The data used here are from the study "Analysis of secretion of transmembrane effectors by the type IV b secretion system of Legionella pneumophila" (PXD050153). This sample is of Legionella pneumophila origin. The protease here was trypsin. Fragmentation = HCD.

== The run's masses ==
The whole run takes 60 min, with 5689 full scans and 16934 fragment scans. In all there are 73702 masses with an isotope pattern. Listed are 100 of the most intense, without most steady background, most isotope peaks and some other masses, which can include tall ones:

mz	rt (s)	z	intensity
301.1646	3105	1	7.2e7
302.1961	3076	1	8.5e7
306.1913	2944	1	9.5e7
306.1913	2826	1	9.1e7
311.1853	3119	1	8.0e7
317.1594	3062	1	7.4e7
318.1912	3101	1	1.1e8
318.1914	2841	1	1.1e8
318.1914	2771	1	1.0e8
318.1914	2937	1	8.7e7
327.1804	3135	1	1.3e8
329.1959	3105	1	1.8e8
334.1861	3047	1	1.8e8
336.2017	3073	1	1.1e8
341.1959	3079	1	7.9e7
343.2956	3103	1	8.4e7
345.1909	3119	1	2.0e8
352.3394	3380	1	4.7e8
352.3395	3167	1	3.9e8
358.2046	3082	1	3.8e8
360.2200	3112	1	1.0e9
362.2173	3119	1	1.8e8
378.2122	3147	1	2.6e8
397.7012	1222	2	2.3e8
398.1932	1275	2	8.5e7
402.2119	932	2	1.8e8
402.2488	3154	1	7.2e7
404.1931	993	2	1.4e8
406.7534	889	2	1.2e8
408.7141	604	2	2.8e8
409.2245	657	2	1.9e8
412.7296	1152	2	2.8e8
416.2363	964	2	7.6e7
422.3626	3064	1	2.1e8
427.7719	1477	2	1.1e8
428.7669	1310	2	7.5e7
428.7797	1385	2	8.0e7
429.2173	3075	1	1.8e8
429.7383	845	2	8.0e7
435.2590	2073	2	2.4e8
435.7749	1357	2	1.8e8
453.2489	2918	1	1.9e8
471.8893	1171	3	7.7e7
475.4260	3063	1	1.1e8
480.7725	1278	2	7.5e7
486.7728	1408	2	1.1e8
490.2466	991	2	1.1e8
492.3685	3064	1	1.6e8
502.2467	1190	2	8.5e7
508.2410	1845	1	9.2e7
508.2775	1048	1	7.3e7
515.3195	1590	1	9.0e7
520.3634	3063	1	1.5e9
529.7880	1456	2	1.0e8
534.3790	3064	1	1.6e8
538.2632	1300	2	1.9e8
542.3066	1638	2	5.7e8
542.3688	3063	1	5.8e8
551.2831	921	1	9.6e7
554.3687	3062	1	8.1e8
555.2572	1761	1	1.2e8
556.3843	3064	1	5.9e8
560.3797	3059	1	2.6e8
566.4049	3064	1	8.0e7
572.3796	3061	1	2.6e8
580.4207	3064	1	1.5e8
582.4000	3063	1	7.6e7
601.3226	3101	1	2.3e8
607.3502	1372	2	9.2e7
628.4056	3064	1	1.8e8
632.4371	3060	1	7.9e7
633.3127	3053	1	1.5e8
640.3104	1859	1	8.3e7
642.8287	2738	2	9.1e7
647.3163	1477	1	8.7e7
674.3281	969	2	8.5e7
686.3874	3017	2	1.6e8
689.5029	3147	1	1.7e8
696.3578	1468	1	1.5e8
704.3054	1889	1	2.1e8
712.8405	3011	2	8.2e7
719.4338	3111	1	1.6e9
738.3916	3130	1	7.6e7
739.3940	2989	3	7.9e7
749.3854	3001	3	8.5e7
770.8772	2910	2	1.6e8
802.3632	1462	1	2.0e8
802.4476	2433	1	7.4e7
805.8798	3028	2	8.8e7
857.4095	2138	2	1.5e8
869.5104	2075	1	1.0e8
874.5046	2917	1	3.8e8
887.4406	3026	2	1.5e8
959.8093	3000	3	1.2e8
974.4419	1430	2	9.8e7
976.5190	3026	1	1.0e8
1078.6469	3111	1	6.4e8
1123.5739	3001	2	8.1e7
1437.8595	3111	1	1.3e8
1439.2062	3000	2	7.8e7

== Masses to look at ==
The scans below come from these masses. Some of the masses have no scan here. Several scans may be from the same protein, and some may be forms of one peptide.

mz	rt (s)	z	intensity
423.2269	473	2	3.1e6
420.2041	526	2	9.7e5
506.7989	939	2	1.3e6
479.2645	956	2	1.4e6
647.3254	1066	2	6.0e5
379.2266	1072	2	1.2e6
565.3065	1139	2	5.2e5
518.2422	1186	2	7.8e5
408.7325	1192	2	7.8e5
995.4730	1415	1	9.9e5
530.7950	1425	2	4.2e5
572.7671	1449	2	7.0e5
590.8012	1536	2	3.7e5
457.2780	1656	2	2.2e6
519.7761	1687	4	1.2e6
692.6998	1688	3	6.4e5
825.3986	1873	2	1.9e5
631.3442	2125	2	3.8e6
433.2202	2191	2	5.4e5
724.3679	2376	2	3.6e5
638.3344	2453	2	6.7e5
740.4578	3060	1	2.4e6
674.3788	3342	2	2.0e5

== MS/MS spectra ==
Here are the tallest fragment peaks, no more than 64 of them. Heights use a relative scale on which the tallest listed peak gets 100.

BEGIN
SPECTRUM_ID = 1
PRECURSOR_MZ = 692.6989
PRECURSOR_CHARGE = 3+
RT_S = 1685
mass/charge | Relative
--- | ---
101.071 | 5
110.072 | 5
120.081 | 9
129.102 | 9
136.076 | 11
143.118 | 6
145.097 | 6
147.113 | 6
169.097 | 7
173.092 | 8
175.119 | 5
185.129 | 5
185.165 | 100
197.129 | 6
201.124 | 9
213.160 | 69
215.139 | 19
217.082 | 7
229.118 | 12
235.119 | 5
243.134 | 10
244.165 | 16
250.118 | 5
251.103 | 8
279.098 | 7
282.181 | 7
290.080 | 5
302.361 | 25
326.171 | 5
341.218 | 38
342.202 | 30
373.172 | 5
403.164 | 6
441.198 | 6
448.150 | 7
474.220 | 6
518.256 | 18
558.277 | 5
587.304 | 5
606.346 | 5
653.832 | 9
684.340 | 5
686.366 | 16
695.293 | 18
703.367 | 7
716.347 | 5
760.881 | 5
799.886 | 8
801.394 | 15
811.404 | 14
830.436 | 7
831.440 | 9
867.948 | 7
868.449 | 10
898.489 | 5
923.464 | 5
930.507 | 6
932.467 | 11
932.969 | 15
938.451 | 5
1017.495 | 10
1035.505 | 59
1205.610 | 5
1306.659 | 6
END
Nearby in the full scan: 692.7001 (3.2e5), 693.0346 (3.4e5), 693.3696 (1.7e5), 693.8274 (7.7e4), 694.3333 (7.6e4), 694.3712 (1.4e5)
Peptide matches:
1) IVEITDVTGIPHN(deam)GC(cam)KPPK, almost certain, 99%
Explained peaks: 110.072 (imm H), 129.102 (y1-H2O), 147.113 (y1), 185.165 (a2), 197.129 (int(IT-H2O)), 201.124 (int(VT)), 213.160 (b2), 215.139 (int(IT)), 217.082 (int(TD)), 229.118 (int(VE)), 235.119 (int(PH)), 243.134 (int(EI)), 244.165 (y2), 341.218 (y3), 342.202 (b3), 373.172 (int(DVTG)), 518.256 (y9++), 653.832 (y12++), 686.366 (y6), 695.293 (int(PHN(deam)GC(cam)K)), 703.367 (y13++), 760.881 (y14++), 801.394 (y7), 811.404 (y15++), 867.948 (y16++), 868.449 (y16++ isotope), 923.464 (y17-H2O++), 932.467 (y17++), 932.969 (y17++ isotope), 938.451 (y8), 1035.505 (y9), 1205.610 (y11), 1306.659 (y12)

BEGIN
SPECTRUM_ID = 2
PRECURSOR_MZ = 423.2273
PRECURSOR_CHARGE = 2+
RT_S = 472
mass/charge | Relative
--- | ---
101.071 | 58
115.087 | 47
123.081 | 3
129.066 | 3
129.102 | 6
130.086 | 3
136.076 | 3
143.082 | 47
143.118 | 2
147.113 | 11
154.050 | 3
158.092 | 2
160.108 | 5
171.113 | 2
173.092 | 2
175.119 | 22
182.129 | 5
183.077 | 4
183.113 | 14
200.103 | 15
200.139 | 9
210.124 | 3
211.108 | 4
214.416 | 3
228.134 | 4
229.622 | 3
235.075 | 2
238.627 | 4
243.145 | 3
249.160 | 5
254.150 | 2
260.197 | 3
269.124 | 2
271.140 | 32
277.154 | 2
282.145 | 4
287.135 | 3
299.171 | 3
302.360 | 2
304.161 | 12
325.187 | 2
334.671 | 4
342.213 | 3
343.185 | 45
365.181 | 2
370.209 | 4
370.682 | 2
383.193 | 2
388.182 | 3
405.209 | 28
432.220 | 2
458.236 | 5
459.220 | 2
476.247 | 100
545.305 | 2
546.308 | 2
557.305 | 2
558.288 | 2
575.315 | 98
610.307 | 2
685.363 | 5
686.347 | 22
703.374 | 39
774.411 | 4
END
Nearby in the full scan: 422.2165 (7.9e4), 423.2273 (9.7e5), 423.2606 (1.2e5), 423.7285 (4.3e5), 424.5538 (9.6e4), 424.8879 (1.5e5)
Peptide matches:
1) AAQVATER, almost certain, 99%
Explained peaks: 101.071 (imm Q), 115.087 (a2), 143.082 (b2), 143.118 (int(VA-CO)), 158.092 (y1-NH3), 171.113 (int(VA)), 173.092 (int(AT)), 175.119 (y1), 200.103 (int(AQ)), 200.139 (int(QV-CO)), 228.134 (int(QV)), 229.622 (y4-H2O++), 238.627 (y4++), 243.145 (a3), 271.140 (b3), 287.135 (y2-NH3), 299.171 (int(AQV)), 304.161 (y2), 342.213 (a4), 343.185 (y6-H2O++), 370.209 (b4), 388.182 (y3-NH3), 405.209 (y3), 458.236 (y4-H2O), 459.220 (y4-NH3), 476.247 (y4), 557.305 (y5-H2O), 558.288 (y5-NH3), 575.315 (y5), 685.363 (y6-H2O), 686.347 (y6-NH3), 703.374 (y6), 774.411 (y7)

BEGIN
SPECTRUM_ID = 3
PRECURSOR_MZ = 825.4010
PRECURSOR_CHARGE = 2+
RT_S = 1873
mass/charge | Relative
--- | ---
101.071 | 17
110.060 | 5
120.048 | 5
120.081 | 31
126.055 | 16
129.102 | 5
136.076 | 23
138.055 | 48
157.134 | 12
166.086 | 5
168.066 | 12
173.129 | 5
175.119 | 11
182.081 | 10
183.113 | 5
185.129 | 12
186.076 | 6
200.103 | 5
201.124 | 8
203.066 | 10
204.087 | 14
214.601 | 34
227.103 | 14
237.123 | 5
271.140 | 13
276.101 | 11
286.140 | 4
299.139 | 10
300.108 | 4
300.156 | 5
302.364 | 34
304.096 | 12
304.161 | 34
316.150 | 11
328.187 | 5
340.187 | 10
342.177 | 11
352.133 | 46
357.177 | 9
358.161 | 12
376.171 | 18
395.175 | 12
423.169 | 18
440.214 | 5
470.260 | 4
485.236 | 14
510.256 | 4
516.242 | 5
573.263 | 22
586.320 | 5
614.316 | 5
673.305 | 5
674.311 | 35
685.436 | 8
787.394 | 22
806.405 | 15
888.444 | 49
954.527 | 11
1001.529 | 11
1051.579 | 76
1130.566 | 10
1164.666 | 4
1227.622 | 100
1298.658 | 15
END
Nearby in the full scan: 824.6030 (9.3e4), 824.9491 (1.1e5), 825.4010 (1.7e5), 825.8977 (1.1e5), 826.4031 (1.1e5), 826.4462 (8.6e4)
Peptide matches:
1) FGM(ox)APEITITGPDER, almost certain, 99%
Explained peaks: 120.081 (imm F), 175.119 (y1), 227.103 (int(PE)), 276.101 (int(GM(ox)A)), 304.161 (y2), 340.187 (int(PEI)), 352.133 (b3), 395.175 (a4), 423.169 (b4), 516.242 (y4), 573.263 (y5), 614.316 (y11++), 674.311 (y6), 787.394 (y7), 888.444 (y8), 1001.529 (y9), 1130.566 (y10), 1227.622 (y11), 1298.658 (y12)

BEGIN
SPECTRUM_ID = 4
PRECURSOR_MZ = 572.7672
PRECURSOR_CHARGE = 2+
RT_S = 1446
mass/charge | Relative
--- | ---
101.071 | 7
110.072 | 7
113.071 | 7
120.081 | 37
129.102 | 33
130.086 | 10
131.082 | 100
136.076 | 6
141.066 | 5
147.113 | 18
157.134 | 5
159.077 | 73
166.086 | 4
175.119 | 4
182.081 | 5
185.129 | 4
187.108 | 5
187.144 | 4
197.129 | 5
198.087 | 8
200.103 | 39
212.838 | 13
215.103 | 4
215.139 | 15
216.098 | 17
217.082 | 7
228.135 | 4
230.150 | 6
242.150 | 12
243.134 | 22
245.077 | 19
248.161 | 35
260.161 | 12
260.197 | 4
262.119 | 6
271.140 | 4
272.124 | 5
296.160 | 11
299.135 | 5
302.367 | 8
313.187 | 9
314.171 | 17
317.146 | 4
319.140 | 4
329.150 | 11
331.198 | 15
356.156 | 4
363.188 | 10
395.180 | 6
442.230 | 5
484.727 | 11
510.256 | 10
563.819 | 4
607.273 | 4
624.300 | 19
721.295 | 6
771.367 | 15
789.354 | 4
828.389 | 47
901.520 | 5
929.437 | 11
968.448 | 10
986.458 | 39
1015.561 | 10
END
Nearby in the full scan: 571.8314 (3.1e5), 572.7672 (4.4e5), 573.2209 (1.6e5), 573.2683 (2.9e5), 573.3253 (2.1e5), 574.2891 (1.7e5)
Peptide matches:
1) SAGTGFNFDTK, almost certain, 99%
Explained peaks: 120.081 (imm F), 129.102 (y1-H2O), 130.086 (y1-NH3), 131.082 (a2), 141.066 (b2-H2O), 147.113 (y1), 159.077 (b2), 198.087 (b3-H2O), 216.098 (b3), 217.082 (int(DT)), 230.150 (y2-H2O), 248.161 (y2), 262.119 (int(FN)), 299.135 (b4-H2O), 317.146 (b4), 319.140 (int(GFN)), 356.156 (b5-H2O), 363.188 (y3), 484.727 (y9-H2O++), 510.256 (y4), 607.273 (y5-NH3), 624.300 (y5), 771.367 (y6), 828.389 (y7), 929.437 (y8), 968.448 (y9-H2O), 986.458 (y9)

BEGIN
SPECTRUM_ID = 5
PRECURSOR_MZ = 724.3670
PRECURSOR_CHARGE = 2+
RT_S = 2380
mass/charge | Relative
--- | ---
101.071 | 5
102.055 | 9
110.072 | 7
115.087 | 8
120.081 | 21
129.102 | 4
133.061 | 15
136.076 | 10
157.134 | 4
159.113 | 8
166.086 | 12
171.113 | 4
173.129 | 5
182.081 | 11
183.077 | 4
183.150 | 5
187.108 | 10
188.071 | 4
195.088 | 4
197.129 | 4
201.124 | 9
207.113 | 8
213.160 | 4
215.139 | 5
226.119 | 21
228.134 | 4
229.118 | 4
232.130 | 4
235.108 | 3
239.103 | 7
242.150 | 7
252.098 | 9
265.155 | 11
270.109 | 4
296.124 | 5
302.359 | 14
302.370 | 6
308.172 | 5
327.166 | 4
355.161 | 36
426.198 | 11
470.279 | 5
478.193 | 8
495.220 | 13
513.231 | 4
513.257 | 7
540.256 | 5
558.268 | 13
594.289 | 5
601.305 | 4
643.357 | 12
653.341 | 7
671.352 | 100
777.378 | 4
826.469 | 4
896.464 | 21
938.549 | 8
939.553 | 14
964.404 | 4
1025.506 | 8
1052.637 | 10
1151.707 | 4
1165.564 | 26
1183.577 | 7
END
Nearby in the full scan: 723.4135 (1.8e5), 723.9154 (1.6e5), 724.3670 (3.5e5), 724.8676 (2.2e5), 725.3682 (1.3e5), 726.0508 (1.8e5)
Peptide matches:
1) HGISYLPQEASVF, almost certain, 99%
Explained peaks: 101.071 (imm Q), 102.055 (imm E), 110.072 (imm H), 120.081 (imm F), 136.076 (imm Y), 159.113 (int(SV-CO)), 166.086 (y1), 171.113 (int(GI)), 173.129 (int(IS-CO)), 187.108 (int(SV)), 195.088 (b2), 201.124 (int(IS)), 226.119 (int(PQ)), 265.155 (y2), 308.172 (b3), 355.161 (int(PQE)), 426.198 (int(PQEA)), 513.231 (int(PQEAS)), 513.257 (b9++), 540.256 (b5-H2O), 558.268 (b5), 643.357 (a6), 653.341 (b6-H2O), 671.352 (b6), 777.378 (y7), 896.464 (b8), 1025.506 (b9), 1165.564 (b11-H2O), 1183.577 (b11)

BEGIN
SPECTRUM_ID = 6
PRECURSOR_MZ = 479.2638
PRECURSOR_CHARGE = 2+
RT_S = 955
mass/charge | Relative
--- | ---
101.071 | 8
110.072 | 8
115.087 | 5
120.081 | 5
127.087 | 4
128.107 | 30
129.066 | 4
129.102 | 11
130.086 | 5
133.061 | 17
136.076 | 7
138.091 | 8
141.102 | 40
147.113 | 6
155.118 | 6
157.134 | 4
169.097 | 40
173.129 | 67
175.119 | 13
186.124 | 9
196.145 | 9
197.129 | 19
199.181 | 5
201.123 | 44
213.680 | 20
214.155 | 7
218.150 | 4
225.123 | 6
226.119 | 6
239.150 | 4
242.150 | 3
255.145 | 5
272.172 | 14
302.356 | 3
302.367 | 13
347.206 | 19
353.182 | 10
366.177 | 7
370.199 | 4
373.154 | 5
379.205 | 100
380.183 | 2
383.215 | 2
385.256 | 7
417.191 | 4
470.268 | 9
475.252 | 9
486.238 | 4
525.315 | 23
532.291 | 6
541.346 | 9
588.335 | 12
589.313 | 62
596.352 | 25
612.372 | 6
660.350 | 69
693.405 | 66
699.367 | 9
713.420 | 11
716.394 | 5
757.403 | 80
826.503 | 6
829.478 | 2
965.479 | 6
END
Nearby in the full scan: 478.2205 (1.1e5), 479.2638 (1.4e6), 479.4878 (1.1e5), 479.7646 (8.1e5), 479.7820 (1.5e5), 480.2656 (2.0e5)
Peptide matches:
1) VTPAGM(ox)IPR, almost certain, 99%
Explained peaks: 101.071 (int(AG-CO)), 129.066 (int(AG)), 141.102 (int(PA-CO)), 169.097 (int(PA)), 173.129 (a2), 175.119 (y1), 201.123 (b2), 226.119 (int(PAG)), 255.145 (y2-NH3), 272.172 (y2), 347.206 (y7-CH4SO++), 373.154 (int(PAGM(ox))), 379.205 (y7++), 385.256 (y3), 486.238 (int(PAGM(ox)I)), 525.315 (y5-CH4SO), 532.291 (y4), 589.313 (y5), 596.352 (y6-CH4SO), 660.350 (y6), 693.405 (y7-CH4SO), 757.403 (y7)

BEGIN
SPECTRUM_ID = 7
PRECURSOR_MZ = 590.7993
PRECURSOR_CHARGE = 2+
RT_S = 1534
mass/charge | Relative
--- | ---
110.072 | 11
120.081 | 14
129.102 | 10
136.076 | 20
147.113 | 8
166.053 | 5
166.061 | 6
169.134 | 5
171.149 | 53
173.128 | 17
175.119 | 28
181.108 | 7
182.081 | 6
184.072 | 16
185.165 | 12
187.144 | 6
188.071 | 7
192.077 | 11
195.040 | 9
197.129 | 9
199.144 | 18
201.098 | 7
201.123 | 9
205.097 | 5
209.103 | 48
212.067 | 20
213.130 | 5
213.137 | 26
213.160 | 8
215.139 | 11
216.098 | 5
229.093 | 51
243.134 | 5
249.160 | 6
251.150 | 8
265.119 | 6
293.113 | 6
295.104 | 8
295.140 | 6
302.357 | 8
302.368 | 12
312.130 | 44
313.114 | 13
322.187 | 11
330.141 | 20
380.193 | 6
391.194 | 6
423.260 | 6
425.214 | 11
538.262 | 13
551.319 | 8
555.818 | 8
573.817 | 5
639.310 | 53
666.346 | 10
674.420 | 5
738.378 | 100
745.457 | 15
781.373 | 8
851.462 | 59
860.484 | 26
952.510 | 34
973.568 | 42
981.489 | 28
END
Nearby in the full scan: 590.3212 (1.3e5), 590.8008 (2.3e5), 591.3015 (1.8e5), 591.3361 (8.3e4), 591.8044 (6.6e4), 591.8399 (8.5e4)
Peptide matches:
1) NNTIVTFTDR, highly likely, 90%
Explained peaks: 120.081 (imm F), 173.128 (int(VT-CO)), 175.119 (y1), 185.165 (int(IV-CO)), 187.144 (int(TI-CO)), 197.129 (int(TI-H2O)), 201.098 (a2), 201.123 (int(VT)), 212.067 (b2-NH3), 213.160 (int(IV)), 215.139 (int(TI)), 216.098 (int(NT)), 229.093 (b2), 312.130 (b3-H2O), 313.114 (b3-NH3), 330.141 (b3), 391.194 (y3), 425.214 (b4-H2O), 538.262 (y4), 639.310 (y5), 738.378 (y6), 851.462 (y7), 952.510 (y8)

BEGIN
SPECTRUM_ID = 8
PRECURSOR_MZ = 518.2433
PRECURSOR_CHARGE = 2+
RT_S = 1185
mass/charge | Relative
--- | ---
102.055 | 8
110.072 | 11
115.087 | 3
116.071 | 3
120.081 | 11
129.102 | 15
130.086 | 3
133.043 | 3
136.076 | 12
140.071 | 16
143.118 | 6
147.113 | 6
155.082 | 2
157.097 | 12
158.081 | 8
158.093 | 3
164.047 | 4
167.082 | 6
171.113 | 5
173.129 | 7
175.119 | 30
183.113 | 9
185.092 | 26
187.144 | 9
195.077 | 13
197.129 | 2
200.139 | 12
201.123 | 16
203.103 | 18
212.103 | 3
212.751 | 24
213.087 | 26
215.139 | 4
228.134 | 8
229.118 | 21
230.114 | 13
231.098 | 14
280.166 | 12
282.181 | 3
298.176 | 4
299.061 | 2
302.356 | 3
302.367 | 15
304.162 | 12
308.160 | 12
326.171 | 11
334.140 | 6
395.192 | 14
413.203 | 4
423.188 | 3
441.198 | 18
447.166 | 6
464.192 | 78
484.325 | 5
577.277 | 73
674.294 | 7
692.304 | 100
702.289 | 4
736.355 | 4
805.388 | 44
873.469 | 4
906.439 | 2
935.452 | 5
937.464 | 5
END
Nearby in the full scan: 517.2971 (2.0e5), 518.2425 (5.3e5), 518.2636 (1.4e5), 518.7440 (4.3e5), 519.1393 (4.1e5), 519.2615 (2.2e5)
Peptide matches:
1) ETLDIC(cam)ER, almost certain, 99%
Explained peaks: 102.055 (a1), 133.043 (imm C(cam)), 158.093 (y1-NH3), 175.119 (y1), 187.144 (int(TL-CO)), 197.129 (int(TL-H2O)), 201.123 (int(LD-CO)), 203.103 (a2), 213.087 (b2-H2O), 215.139 (int(TL)), 229.118 (int(LD)), 231.098 (b2), 304.162 (y2), 326.171 (b3-H2O), 441.198 (b4-H2O), 447.166 (y3-NH3), 464.192 (y3), 577.277 (y4), 674.294 (y5-H2O), 692.304 (y5), 805.388 (y6), 906.439 (y7)

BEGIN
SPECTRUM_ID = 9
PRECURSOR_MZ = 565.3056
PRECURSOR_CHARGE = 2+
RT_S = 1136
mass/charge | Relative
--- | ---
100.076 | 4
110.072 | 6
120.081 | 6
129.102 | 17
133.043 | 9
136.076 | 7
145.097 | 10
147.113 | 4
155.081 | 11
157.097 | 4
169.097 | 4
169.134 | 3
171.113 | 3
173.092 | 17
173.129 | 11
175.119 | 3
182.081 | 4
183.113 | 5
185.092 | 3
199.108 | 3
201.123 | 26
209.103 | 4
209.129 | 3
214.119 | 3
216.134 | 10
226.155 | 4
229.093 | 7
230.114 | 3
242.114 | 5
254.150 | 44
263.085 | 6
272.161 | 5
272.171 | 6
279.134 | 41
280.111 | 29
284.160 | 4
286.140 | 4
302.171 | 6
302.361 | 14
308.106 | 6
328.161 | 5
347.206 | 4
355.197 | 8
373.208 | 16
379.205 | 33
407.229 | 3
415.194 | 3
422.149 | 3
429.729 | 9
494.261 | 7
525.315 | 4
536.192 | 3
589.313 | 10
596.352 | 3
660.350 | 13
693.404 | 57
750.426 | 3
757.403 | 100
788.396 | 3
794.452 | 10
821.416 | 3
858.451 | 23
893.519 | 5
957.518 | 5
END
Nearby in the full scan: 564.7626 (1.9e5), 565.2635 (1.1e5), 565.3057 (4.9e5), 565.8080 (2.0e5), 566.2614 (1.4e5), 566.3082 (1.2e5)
Relative to scan 6, the neutral mass is about 172.08 Da heavier. The peaks in common include scan 6's y1, y2, y5, y6, y7 and y7++. Shifted by that mass: that scan's b2 to 373.208 (b4 here).
Peptide matches:
1) ATVTPAGM(ox)IPR, almost certain, 99%
Explained peaks: 145.097 (a2), 155.081 (b2-H2O), 169.097 (int(PA)), 171.113 (int(TP-CO)), 173.092 (b2), 173.129 (int(TV-CO)), 175.119 (y1), 183.113 (int(TV-H2O)), 199.108 (int(TP)), 201.123 (int(TV)), 254.150 (b3-H2O), 272.161 (b3), 272.171 (y2), 284.160 (int(TVT-H2O)), 302.171 (int(TVT)), 347.206 (y7-CH4SO++), 355.197 (b4-H2O), 373.208 (b4), 379.205 (y7++), 429.729 (y8++), 525.315 (y5-CH4SO), 589.313 (y5), 596.352 (y6-CH4SO), 660.350 (y6), 693.404 (y7-CH4SO), 757.403 (y7), 794.452 (y8-CH4SO), 893.519 (y9-CH4SO), 957.518 (y9)

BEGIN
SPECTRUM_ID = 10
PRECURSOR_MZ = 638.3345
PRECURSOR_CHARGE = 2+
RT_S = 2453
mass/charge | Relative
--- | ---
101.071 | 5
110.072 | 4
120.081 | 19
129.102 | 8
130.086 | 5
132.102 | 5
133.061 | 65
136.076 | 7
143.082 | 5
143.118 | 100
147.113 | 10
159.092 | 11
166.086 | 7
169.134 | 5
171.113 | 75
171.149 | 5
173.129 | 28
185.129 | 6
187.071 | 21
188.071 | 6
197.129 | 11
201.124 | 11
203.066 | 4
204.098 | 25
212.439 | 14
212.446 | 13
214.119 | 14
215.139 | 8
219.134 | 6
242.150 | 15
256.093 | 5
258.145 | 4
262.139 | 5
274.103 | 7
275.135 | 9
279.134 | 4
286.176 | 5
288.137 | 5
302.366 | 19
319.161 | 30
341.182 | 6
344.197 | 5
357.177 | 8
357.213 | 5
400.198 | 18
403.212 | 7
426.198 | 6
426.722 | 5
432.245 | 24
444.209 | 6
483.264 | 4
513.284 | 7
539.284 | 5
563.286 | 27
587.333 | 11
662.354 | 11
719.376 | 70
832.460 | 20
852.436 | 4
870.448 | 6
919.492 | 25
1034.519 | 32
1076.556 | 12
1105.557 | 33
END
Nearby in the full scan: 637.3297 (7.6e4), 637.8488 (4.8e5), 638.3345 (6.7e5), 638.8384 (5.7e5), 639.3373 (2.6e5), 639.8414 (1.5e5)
Peptide matches:
1) GLADSLGVMIGDK, almost certain, 99%
Explained peaks: 129.102 (y1-H2O), 130.086 (y1-NH3), 143.118 (a2), 147.113 (y1), 171.113 (b2), 173.129 (int(SL-CO)), 185.129 (int(LA)), 187.071 (int(AD)), 201.124 (int(SL)), 203.066 (int(DS)), 242.150 (b3), 256.093 (int(ADS-H2O)), 258.145 (int(SLG)), 262.139 (y2), 274.103 (int(ADS)), 288.137 (int(GVM)), 319.161 (y3), 357.177 (b4), 357.213 (int(SLGV)), 426.198 (b5-H2O), 432.245 (y4), 444.209 (b5), 539.284 (b6-H2O), 563.286 (y5), 662.354 (y6), 719.376 (y7), 832.460 (y8), 919.492 (y9), 1034.519 (y10), 1105.557 (y11)

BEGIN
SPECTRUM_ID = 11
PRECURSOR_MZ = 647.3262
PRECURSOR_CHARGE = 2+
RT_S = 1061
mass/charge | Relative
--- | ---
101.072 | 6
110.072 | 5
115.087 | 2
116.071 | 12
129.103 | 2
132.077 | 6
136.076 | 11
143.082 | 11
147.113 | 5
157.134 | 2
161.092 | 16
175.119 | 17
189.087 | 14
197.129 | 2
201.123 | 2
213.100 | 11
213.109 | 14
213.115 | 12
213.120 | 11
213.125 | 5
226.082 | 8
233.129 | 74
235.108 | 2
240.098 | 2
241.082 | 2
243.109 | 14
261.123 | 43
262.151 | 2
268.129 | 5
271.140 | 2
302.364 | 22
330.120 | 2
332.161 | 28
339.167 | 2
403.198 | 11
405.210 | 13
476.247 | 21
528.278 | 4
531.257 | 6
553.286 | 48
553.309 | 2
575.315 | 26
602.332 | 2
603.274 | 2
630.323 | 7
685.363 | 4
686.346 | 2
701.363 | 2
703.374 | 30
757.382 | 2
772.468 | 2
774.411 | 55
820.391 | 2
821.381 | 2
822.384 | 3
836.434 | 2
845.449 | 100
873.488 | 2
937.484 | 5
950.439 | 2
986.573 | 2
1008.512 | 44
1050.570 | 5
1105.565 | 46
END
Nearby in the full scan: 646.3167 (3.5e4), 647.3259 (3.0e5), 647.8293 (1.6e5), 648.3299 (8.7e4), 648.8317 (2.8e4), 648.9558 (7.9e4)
Against scan 2, the neutral mass is about 448.20 Da heavier. Shared peaks include that scan's y1, y3, y4, y5, y6 and y7.
Peptide matches:
1) STPYAAQVATER, almost certain, 99%
Explained peaks: 101.072 (imm Q), 115.087 (int(AA-CO)), 136.076 (imm Y), 143.082 (int(AA)), 161.092 (a2), 175.119 (y1), 189.087 (b2), 233.129 (int(PY-CO)), 235.108 (int(YA)), 261.123 (int(PY)), 268.129 (b3-H2O), 271.140 (int(AAQ)), 332.161 (int(PYA)), 403.198 (int(PYAA)), 405.210 (y3), 476.247 (y4), 531.257 (int(PYAAQ)), 553.286 (y10++), 575.315 (y5), 630.323 (int(PYAAQV)), 685.363 (y6-H2O), 686.346 (y6-NH3), 703.374 (y6), 757.382 (y7-NH3), 774.411 (y7), 845.449 (y8), 1008.512 (y9), 1105.565 (y10)

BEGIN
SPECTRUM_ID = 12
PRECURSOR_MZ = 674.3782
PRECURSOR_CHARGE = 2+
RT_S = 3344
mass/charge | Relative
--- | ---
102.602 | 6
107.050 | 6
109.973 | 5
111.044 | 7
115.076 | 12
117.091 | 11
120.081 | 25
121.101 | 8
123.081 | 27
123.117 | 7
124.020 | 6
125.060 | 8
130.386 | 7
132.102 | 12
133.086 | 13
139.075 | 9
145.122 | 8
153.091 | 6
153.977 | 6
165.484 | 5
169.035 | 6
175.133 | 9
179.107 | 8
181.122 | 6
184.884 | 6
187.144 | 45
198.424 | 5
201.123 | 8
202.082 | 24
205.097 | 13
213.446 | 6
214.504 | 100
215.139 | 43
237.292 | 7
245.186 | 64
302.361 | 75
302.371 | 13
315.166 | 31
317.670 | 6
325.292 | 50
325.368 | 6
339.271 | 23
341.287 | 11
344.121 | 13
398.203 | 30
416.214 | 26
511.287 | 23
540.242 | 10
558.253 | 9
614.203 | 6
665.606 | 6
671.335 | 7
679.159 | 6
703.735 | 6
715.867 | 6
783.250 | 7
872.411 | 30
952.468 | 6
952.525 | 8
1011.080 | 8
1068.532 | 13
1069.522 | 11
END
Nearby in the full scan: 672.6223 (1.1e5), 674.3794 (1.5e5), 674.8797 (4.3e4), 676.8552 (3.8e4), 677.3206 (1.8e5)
Peptide matches: none found

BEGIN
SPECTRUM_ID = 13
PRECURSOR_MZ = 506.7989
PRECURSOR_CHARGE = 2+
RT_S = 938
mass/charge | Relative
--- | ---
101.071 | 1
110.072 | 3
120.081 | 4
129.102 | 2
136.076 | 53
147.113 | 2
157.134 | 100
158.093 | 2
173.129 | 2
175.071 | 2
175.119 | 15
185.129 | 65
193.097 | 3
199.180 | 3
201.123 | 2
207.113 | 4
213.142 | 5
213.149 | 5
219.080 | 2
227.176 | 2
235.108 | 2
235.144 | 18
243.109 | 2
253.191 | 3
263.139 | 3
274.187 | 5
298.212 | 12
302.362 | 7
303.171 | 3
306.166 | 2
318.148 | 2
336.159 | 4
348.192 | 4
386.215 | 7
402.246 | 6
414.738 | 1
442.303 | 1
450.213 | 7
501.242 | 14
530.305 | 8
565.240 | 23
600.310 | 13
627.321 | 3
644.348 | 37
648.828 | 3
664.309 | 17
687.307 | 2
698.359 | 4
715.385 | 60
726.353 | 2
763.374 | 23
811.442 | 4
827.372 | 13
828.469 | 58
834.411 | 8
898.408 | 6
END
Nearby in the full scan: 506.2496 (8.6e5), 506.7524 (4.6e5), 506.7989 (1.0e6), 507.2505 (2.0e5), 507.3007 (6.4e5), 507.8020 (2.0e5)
Peptide matches:
1) AILANQQVR, almost certain, 99%
Explained peaks: 101.071 (imm Q), 157.134 (a2), 158.093 (y1-NH3), 175.119 (y1), 185.129 (b2), 199.180 (int(IL-CO)), 227.176 (int(IL)), 243.109 (int(NQ)), 274.187 (y2), 298.212 (b3), 402.246 (y3), 414.738 (y7++), 530.305 (y4), 627.321 (y5-NH3), 644.348 (y5), 698.359 (y6-NH3), 715.385 (y6), 811.442 (y7-NH3), 828.469 (y7)

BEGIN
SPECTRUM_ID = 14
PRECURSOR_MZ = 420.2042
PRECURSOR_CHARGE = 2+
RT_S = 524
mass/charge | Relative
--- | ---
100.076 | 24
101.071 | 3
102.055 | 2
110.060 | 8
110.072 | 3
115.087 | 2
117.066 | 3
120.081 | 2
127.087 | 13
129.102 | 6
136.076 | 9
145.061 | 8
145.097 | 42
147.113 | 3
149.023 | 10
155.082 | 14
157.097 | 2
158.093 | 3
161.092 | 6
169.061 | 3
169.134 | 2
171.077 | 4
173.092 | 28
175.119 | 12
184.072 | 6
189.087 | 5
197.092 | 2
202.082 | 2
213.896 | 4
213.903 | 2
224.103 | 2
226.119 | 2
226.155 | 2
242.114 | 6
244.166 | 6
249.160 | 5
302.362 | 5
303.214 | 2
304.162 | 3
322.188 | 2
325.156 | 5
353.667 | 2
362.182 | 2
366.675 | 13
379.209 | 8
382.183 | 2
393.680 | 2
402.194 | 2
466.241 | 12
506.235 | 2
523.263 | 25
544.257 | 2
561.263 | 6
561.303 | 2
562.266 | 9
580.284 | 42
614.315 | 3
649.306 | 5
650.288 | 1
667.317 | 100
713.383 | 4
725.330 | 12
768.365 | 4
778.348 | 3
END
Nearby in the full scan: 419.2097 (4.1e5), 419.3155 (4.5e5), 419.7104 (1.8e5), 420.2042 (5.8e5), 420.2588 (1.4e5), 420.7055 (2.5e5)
Peptide matches:
1) ATSGGSGFR, almost certain, 99%
Explained peaks: 117.066 (int(SG-CO)), 120.081 (imm F), 145.061 (int(SG)), 145.097 (a2), 155.082 (b2-H2O), 158.093 (y1-NH3), 161.092 (int(TS-CO)), 171.077 (int(TS-H2O)), 173.092 (b2), 175.119 (y1), 184.072 (int(SGG-H2O)), 189.087 (int(TS)), 202.082 (int(SGG)), 242.114 (b3-H2O), 322.188 (y2), 325.156 (y7-H2O++), 362.182 (y3-NH3), 379.209 (y3), 466.241 (y4), 506.235 (y5-NH3), 523.263 (y5), 580.284 (y6), 649.306 (y7-H2O), 650.288 (y7-NH3), 667.317 (y7), 768.365 (y8)

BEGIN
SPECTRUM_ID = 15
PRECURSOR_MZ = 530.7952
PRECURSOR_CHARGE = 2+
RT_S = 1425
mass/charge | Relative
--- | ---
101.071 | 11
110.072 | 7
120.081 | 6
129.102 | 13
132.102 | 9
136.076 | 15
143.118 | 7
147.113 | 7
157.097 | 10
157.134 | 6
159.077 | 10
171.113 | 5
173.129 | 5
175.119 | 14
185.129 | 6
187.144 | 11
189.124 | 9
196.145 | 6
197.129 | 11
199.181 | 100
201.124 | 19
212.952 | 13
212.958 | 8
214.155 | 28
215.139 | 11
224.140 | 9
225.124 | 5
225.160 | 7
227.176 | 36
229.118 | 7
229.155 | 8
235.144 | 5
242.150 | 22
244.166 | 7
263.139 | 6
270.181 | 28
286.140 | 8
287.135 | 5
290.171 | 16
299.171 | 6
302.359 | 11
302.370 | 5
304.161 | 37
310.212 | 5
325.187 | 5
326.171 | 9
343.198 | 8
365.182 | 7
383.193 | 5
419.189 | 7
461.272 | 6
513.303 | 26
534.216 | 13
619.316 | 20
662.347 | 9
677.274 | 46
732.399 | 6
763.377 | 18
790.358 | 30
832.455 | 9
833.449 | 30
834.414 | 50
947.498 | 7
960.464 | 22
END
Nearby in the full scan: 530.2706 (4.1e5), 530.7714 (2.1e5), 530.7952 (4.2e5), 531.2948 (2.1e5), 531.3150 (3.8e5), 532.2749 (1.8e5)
Peptide matches:
1) LLAGNMSNLK, almost certain, 99%
Explained peaks: 129.102 (y1-H2O), 147.113 (y1), 199.181 (a2), 227.176 (b2), 242.150 (int(LAG)), 461.272 (y4), 763.377 (y7), 834.414 (y8), 947.498 (y9)

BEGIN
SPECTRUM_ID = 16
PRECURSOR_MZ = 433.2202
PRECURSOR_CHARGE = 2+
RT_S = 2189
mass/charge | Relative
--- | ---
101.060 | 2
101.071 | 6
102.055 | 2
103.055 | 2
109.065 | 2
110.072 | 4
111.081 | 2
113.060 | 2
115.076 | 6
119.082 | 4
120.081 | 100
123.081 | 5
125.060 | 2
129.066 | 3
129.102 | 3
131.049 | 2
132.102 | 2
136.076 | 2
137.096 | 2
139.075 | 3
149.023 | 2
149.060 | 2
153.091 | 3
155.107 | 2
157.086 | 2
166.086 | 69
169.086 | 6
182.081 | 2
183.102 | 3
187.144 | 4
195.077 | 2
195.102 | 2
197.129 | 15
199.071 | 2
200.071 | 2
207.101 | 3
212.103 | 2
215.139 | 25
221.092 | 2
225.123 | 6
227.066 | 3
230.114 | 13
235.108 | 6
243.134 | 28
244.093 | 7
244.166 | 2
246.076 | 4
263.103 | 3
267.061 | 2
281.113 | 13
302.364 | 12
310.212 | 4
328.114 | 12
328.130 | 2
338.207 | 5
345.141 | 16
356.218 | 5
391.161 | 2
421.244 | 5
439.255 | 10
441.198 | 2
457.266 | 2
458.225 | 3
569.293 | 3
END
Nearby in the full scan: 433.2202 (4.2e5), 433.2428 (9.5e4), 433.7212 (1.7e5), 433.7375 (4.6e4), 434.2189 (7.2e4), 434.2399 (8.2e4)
Peptide matches:
1) ELITQDF, almost certain, 98%
Explained peaks: 101.071 (imm Q), 102.055 (a1), 120.081 (imm F), 166.086 (y1), 212.103 (int(TQ-H2O)), 215.139 (a2), 225.123 (b2-H2O), 230.114 (int(TQ)), 243.134 (b2), 244.093 (int(QD)), 263.103 (y2-H2O), 281.113 (y2), 338.207 (b3-H2O), 345.141 (int(TQD)), 356.218 (b3), 391.161 (y3-H2O), 439.255 (b4-H2O), 457.266 (b4), 458.225 (int(ITQD))

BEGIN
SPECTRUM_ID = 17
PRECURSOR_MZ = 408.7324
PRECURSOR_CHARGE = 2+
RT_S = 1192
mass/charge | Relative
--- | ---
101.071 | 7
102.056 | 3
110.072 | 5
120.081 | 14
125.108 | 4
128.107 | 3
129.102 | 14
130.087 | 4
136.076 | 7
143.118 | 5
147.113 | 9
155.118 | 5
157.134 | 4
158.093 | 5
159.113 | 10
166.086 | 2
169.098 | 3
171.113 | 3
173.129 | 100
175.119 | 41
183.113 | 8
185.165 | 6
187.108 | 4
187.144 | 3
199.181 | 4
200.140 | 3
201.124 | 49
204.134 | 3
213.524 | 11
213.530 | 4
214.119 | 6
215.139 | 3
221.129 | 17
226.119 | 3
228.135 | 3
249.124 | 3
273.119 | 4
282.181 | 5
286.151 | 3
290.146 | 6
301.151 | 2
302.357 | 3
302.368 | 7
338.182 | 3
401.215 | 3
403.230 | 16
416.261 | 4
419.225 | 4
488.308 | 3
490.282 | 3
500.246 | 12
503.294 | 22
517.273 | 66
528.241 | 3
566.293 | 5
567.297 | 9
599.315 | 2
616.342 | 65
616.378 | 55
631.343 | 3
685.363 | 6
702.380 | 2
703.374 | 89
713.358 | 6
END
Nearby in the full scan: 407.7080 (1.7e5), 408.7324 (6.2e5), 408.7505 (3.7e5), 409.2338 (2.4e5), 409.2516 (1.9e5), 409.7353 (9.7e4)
Peptide matches:
1) LSVNIDR, almost certain, 99%
Explained peaks: 158.093 (y1-NH3), 159.113 (int(SV-CO)), 169.098 (int(SV-H2O)), 173.129 (a2), 175.119 (y1), 183.113 (b2-H2O), 187.108 (int(SV)), 200.140 (int(NI-CO)), 201.124 (b2), 214.119 (int(VN)), 228.135 (int(NI)), 273.119 (y2-NH3), 282.181 (b3-H2O), 290.146 (y2), 301.151 (int(SVN)), 403.230 (y3), 500.246 (y4-NH3), 517.273 (y4), 599.315 (y5-NH3), 616.342 (y5), 685.363 (y6-H2O), 703.374 (y6)

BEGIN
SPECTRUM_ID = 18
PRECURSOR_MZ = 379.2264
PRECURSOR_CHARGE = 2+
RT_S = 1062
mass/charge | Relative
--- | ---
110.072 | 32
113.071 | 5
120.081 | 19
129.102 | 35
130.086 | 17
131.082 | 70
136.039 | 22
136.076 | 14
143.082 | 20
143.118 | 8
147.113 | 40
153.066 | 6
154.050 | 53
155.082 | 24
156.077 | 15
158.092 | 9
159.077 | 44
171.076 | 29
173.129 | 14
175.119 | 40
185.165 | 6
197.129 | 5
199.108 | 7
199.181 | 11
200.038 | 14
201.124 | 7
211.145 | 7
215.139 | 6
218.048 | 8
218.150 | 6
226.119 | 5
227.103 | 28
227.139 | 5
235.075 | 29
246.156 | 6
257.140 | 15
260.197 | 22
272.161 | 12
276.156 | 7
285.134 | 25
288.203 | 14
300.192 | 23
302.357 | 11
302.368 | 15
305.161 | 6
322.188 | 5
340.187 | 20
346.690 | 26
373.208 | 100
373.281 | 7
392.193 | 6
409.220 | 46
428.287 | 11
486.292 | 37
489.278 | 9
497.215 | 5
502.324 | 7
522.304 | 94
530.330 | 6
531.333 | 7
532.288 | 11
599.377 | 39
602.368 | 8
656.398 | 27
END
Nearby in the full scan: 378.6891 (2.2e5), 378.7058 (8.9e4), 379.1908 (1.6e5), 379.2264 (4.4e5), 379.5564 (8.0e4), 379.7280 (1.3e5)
Peptide matches:
1) TGILPEK, almost certain, 99%
Explained peaks: 129.102 (y1-H2O), 130.086 (y1-NH3), 131.082 (a2), 147.113 (y1), 159.077 (b2), 272.161 (b3), 276.156 (y2), 300.192 (y5++), 340.187 (int(LPE)), 373.208 (y3), 486.292 (y4), 599.377 (y5), 656.398 (y6)

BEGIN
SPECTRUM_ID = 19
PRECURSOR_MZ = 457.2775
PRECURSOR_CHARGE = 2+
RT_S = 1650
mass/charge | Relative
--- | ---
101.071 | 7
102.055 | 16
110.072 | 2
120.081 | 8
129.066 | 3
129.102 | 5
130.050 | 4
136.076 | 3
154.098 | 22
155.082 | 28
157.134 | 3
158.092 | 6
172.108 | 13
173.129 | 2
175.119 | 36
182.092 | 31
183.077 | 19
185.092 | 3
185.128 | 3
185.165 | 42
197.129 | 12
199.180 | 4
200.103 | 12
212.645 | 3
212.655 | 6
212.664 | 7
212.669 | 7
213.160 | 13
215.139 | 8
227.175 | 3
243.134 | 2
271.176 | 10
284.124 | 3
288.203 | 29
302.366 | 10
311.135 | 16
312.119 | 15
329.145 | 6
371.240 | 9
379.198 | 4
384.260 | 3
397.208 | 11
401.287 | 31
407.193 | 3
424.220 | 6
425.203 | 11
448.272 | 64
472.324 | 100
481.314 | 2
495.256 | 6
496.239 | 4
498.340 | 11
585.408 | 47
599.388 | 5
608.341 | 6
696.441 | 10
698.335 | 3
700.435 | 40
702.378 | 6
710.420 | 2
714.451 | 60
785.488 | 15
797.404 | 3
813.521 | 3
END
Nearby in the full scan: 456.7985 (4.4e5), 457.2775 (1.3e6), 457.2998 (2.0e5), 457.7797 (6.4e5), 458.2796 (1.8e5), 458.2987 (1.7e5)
Peptide matches:
1) QAEIAILR, almost certain, 99%
Explained peaks: 101.071 (a1), 102.055 (imm E), 157.134 (int(IA-CO)), 158.092 (y1-NH3), 172.108 (a2), 175.119 (y1), 182.092 (b2-H2O), 183.077 (b2-NH3), 185.128 (int(IA)), 199.180 (int(IL-CO)), 200.103 (b2), 215.139 (int(EI-CO)), 227.175 (int(IL)), 243.134 (int(EI)), 271.176 (y2-NH3), 288.203 (y2), 311.135 (b3-H2O), 312.119 (b3-NH3), 329.145 (b3), 384.260 (y3-NH3), 401.287 (y3), 424.220 (b4-H2O), 425.203 (b4-NH3), 448.272 (parent-H2O++), 472.324 (y4), 495.256 (b5-H2O), 496.239 (b5-NH3), 585.408 (y5), 608.341 (b6-H2O), 696.441 (y6-H2O), 714.451 (y6), 785.488 (y7)
Likely co-fragmented peptide: VITTPILR, charge 2, m/z 456.80; its peaks: 213.160 (b2), 498.340 (y4), 599.388 (y5), 700.435 (y6), 813.521 (y7)

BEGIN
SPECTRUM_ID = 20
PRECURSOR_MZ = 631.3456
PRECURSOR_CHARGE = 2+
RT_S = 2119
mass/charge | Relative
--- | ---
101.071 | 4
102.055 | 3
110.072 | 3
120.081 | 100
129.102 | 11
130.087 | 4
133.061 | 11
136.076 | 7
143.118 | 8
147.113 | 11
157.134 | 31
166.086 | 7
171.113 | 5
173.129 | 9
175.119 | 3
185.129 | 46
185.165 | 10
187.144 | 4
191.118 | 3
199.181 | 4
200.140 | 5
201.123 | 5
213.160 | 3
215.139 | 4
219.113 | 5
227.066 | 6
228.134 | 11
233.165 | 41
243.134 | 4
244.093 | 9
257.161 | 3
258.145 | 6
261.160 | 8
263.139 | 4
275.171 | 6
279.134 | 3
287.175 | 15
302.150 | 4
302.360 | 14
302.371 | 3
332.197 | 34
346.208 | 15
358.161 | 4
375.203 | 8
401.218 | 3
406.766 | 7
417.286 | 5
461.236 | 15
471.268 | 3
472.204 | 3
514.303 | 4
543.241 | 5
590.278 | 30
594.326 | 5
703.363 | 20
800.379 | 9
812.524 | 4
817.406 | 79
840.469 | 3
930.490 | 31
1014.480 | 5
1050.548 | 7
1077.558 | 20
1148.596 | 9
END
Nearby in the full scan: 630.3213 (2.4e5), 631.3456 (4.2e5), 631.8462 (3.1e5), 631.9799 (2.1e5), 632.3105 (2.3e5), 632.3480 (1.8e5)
Peptide matches:
1) LAFINIEDAQK, almost certain, 99%
Explained peaks: 101.071 (imm Q), 102.055 (imm E), 120.081 (imm F), 129.102 (y1-H2O), 130.087 (y1-NH3), 147.113 (y1), 157.134 (a2), 185.129 (b2), 191.118 (int(AF-CO)), 200.140 (int(IN-CO)), 215.139 (int(IE-CO)), 219.113 (int(AF)), 228.134 (int(IN)), 233.165 (int(FI-CO)), 243.134 (int(IE)), 257.161 (y2-H2O), 258.145 (y2-NH3), 261.160 (int(FI)), 275.171 (y2), 332.197 (b3), 346.208 (y3), 358.161 (int(IED)), 375.203 (int(FIN)), 461.236 (y4), 472.204 (int(NIED)), 590.278 (y5), 703.363 (y6), 800.379 (y7-NH3), 817.406 (y7), 930.490 (y8), 1077.558 (y9), 1148.596 (y10)

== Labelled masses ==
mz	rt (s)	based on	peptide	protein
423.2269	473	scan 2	AAQVATER	rpsK
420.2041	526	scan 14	ATSGGSGFR	rpsK
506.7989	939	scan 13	AILANQQVR	lptB
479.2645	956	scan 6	VTPAGM(ox)IPR	Lipoprotein-releasing ABC transporter permease subunit (A0AAN5PLY4)
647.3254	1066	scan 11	STPYAAQVATER	rpsK
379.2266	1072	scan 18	TGILPEK	Lipoprotein-releasing ABC transporter permease subunit (A0AAN5PLY4)
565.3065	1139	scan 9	ATVTPAGM(ox)IPR	Lipoprotein-releasing ABC transporter permease subunit (A0AAN5PLY4)
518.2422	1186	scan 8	ETLDIC(cam)ER	lptB
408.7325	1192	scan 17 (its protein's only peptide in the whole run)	LSVNIDR	Coiled-coil protein (A0AAN5Q612) (rests on one peptide)
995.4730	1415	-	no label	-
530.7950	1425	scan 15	LLAGNMSNLK	Lipoprotein-releasing ABC transporter permease subunit (A0AAN5PLY4)
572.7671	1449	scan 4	SAGTGFNFDTK	Lipoprotein-releasing ABC transporter permease subunit (A0AAN5PLY4)
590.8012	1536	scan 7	NNTIVTFTDR	rpsK
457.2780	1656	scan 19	QAEIAILR	Lipoprotein-releasing ABC transporter permease subunit (A0AAN5PLY4)
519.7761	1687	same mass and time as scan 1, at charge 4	IVEITDVTGIPHN(deam)GC(cam)KPPK	rpsK
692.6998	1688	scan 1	IVEITDVTGIPHN(deam)GC(cam)KPPK	rpsK
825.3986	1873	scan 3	FGM(ox)APEITITGPDER	Lipoprotein-releasing ABC transporter permease subunit (A0AAN5PLY4)
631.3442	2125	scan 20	LAFINIEDAQK	Lipoprotein-releasing ABC transporter permease subunit (A0AAN5PLY4)
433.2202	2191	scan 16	ELITQDF	rpsK
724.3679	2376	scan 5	HGISYLPQEASVF	lptB
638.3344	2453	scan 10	GLADSLGVMIGDK	Lipoprotein-releasing ABC transporter permease subunit (A0AAN5PLY4)
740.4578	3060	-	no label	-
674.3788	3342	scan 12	no label	-

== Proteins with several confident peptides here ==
- Scans 1, 2, 7, 11, 14 and 16: 6 peptides of Small ribosomal subunit protein uS11 (rpsK, Q5ZYM0). These scans cover residues 31-40, 48-56, 61-72, 102-108 and 110-128 of its 132 residues.
- Scans 3, 4, 6, 9, 10, 15, 18, 19 and 20: 9 peptides of Lipoprotein-releasing ABC transporter permease subunit (JBJ86_15185, A0AAN5PLY4). These scans cover residues 96-110, 152-158, 169-178, 187-199, 207-217, 228-249 and 336-343 of its 451 residues.
- Scans 5, 8 and 13: 3 peptides of Lipopolysaccharide export system ATP-binding protein LptB (lptB, A0A2S6F1Q8). These scans cover residues 78-90, 199-206 and 223-231 of its 241 residues.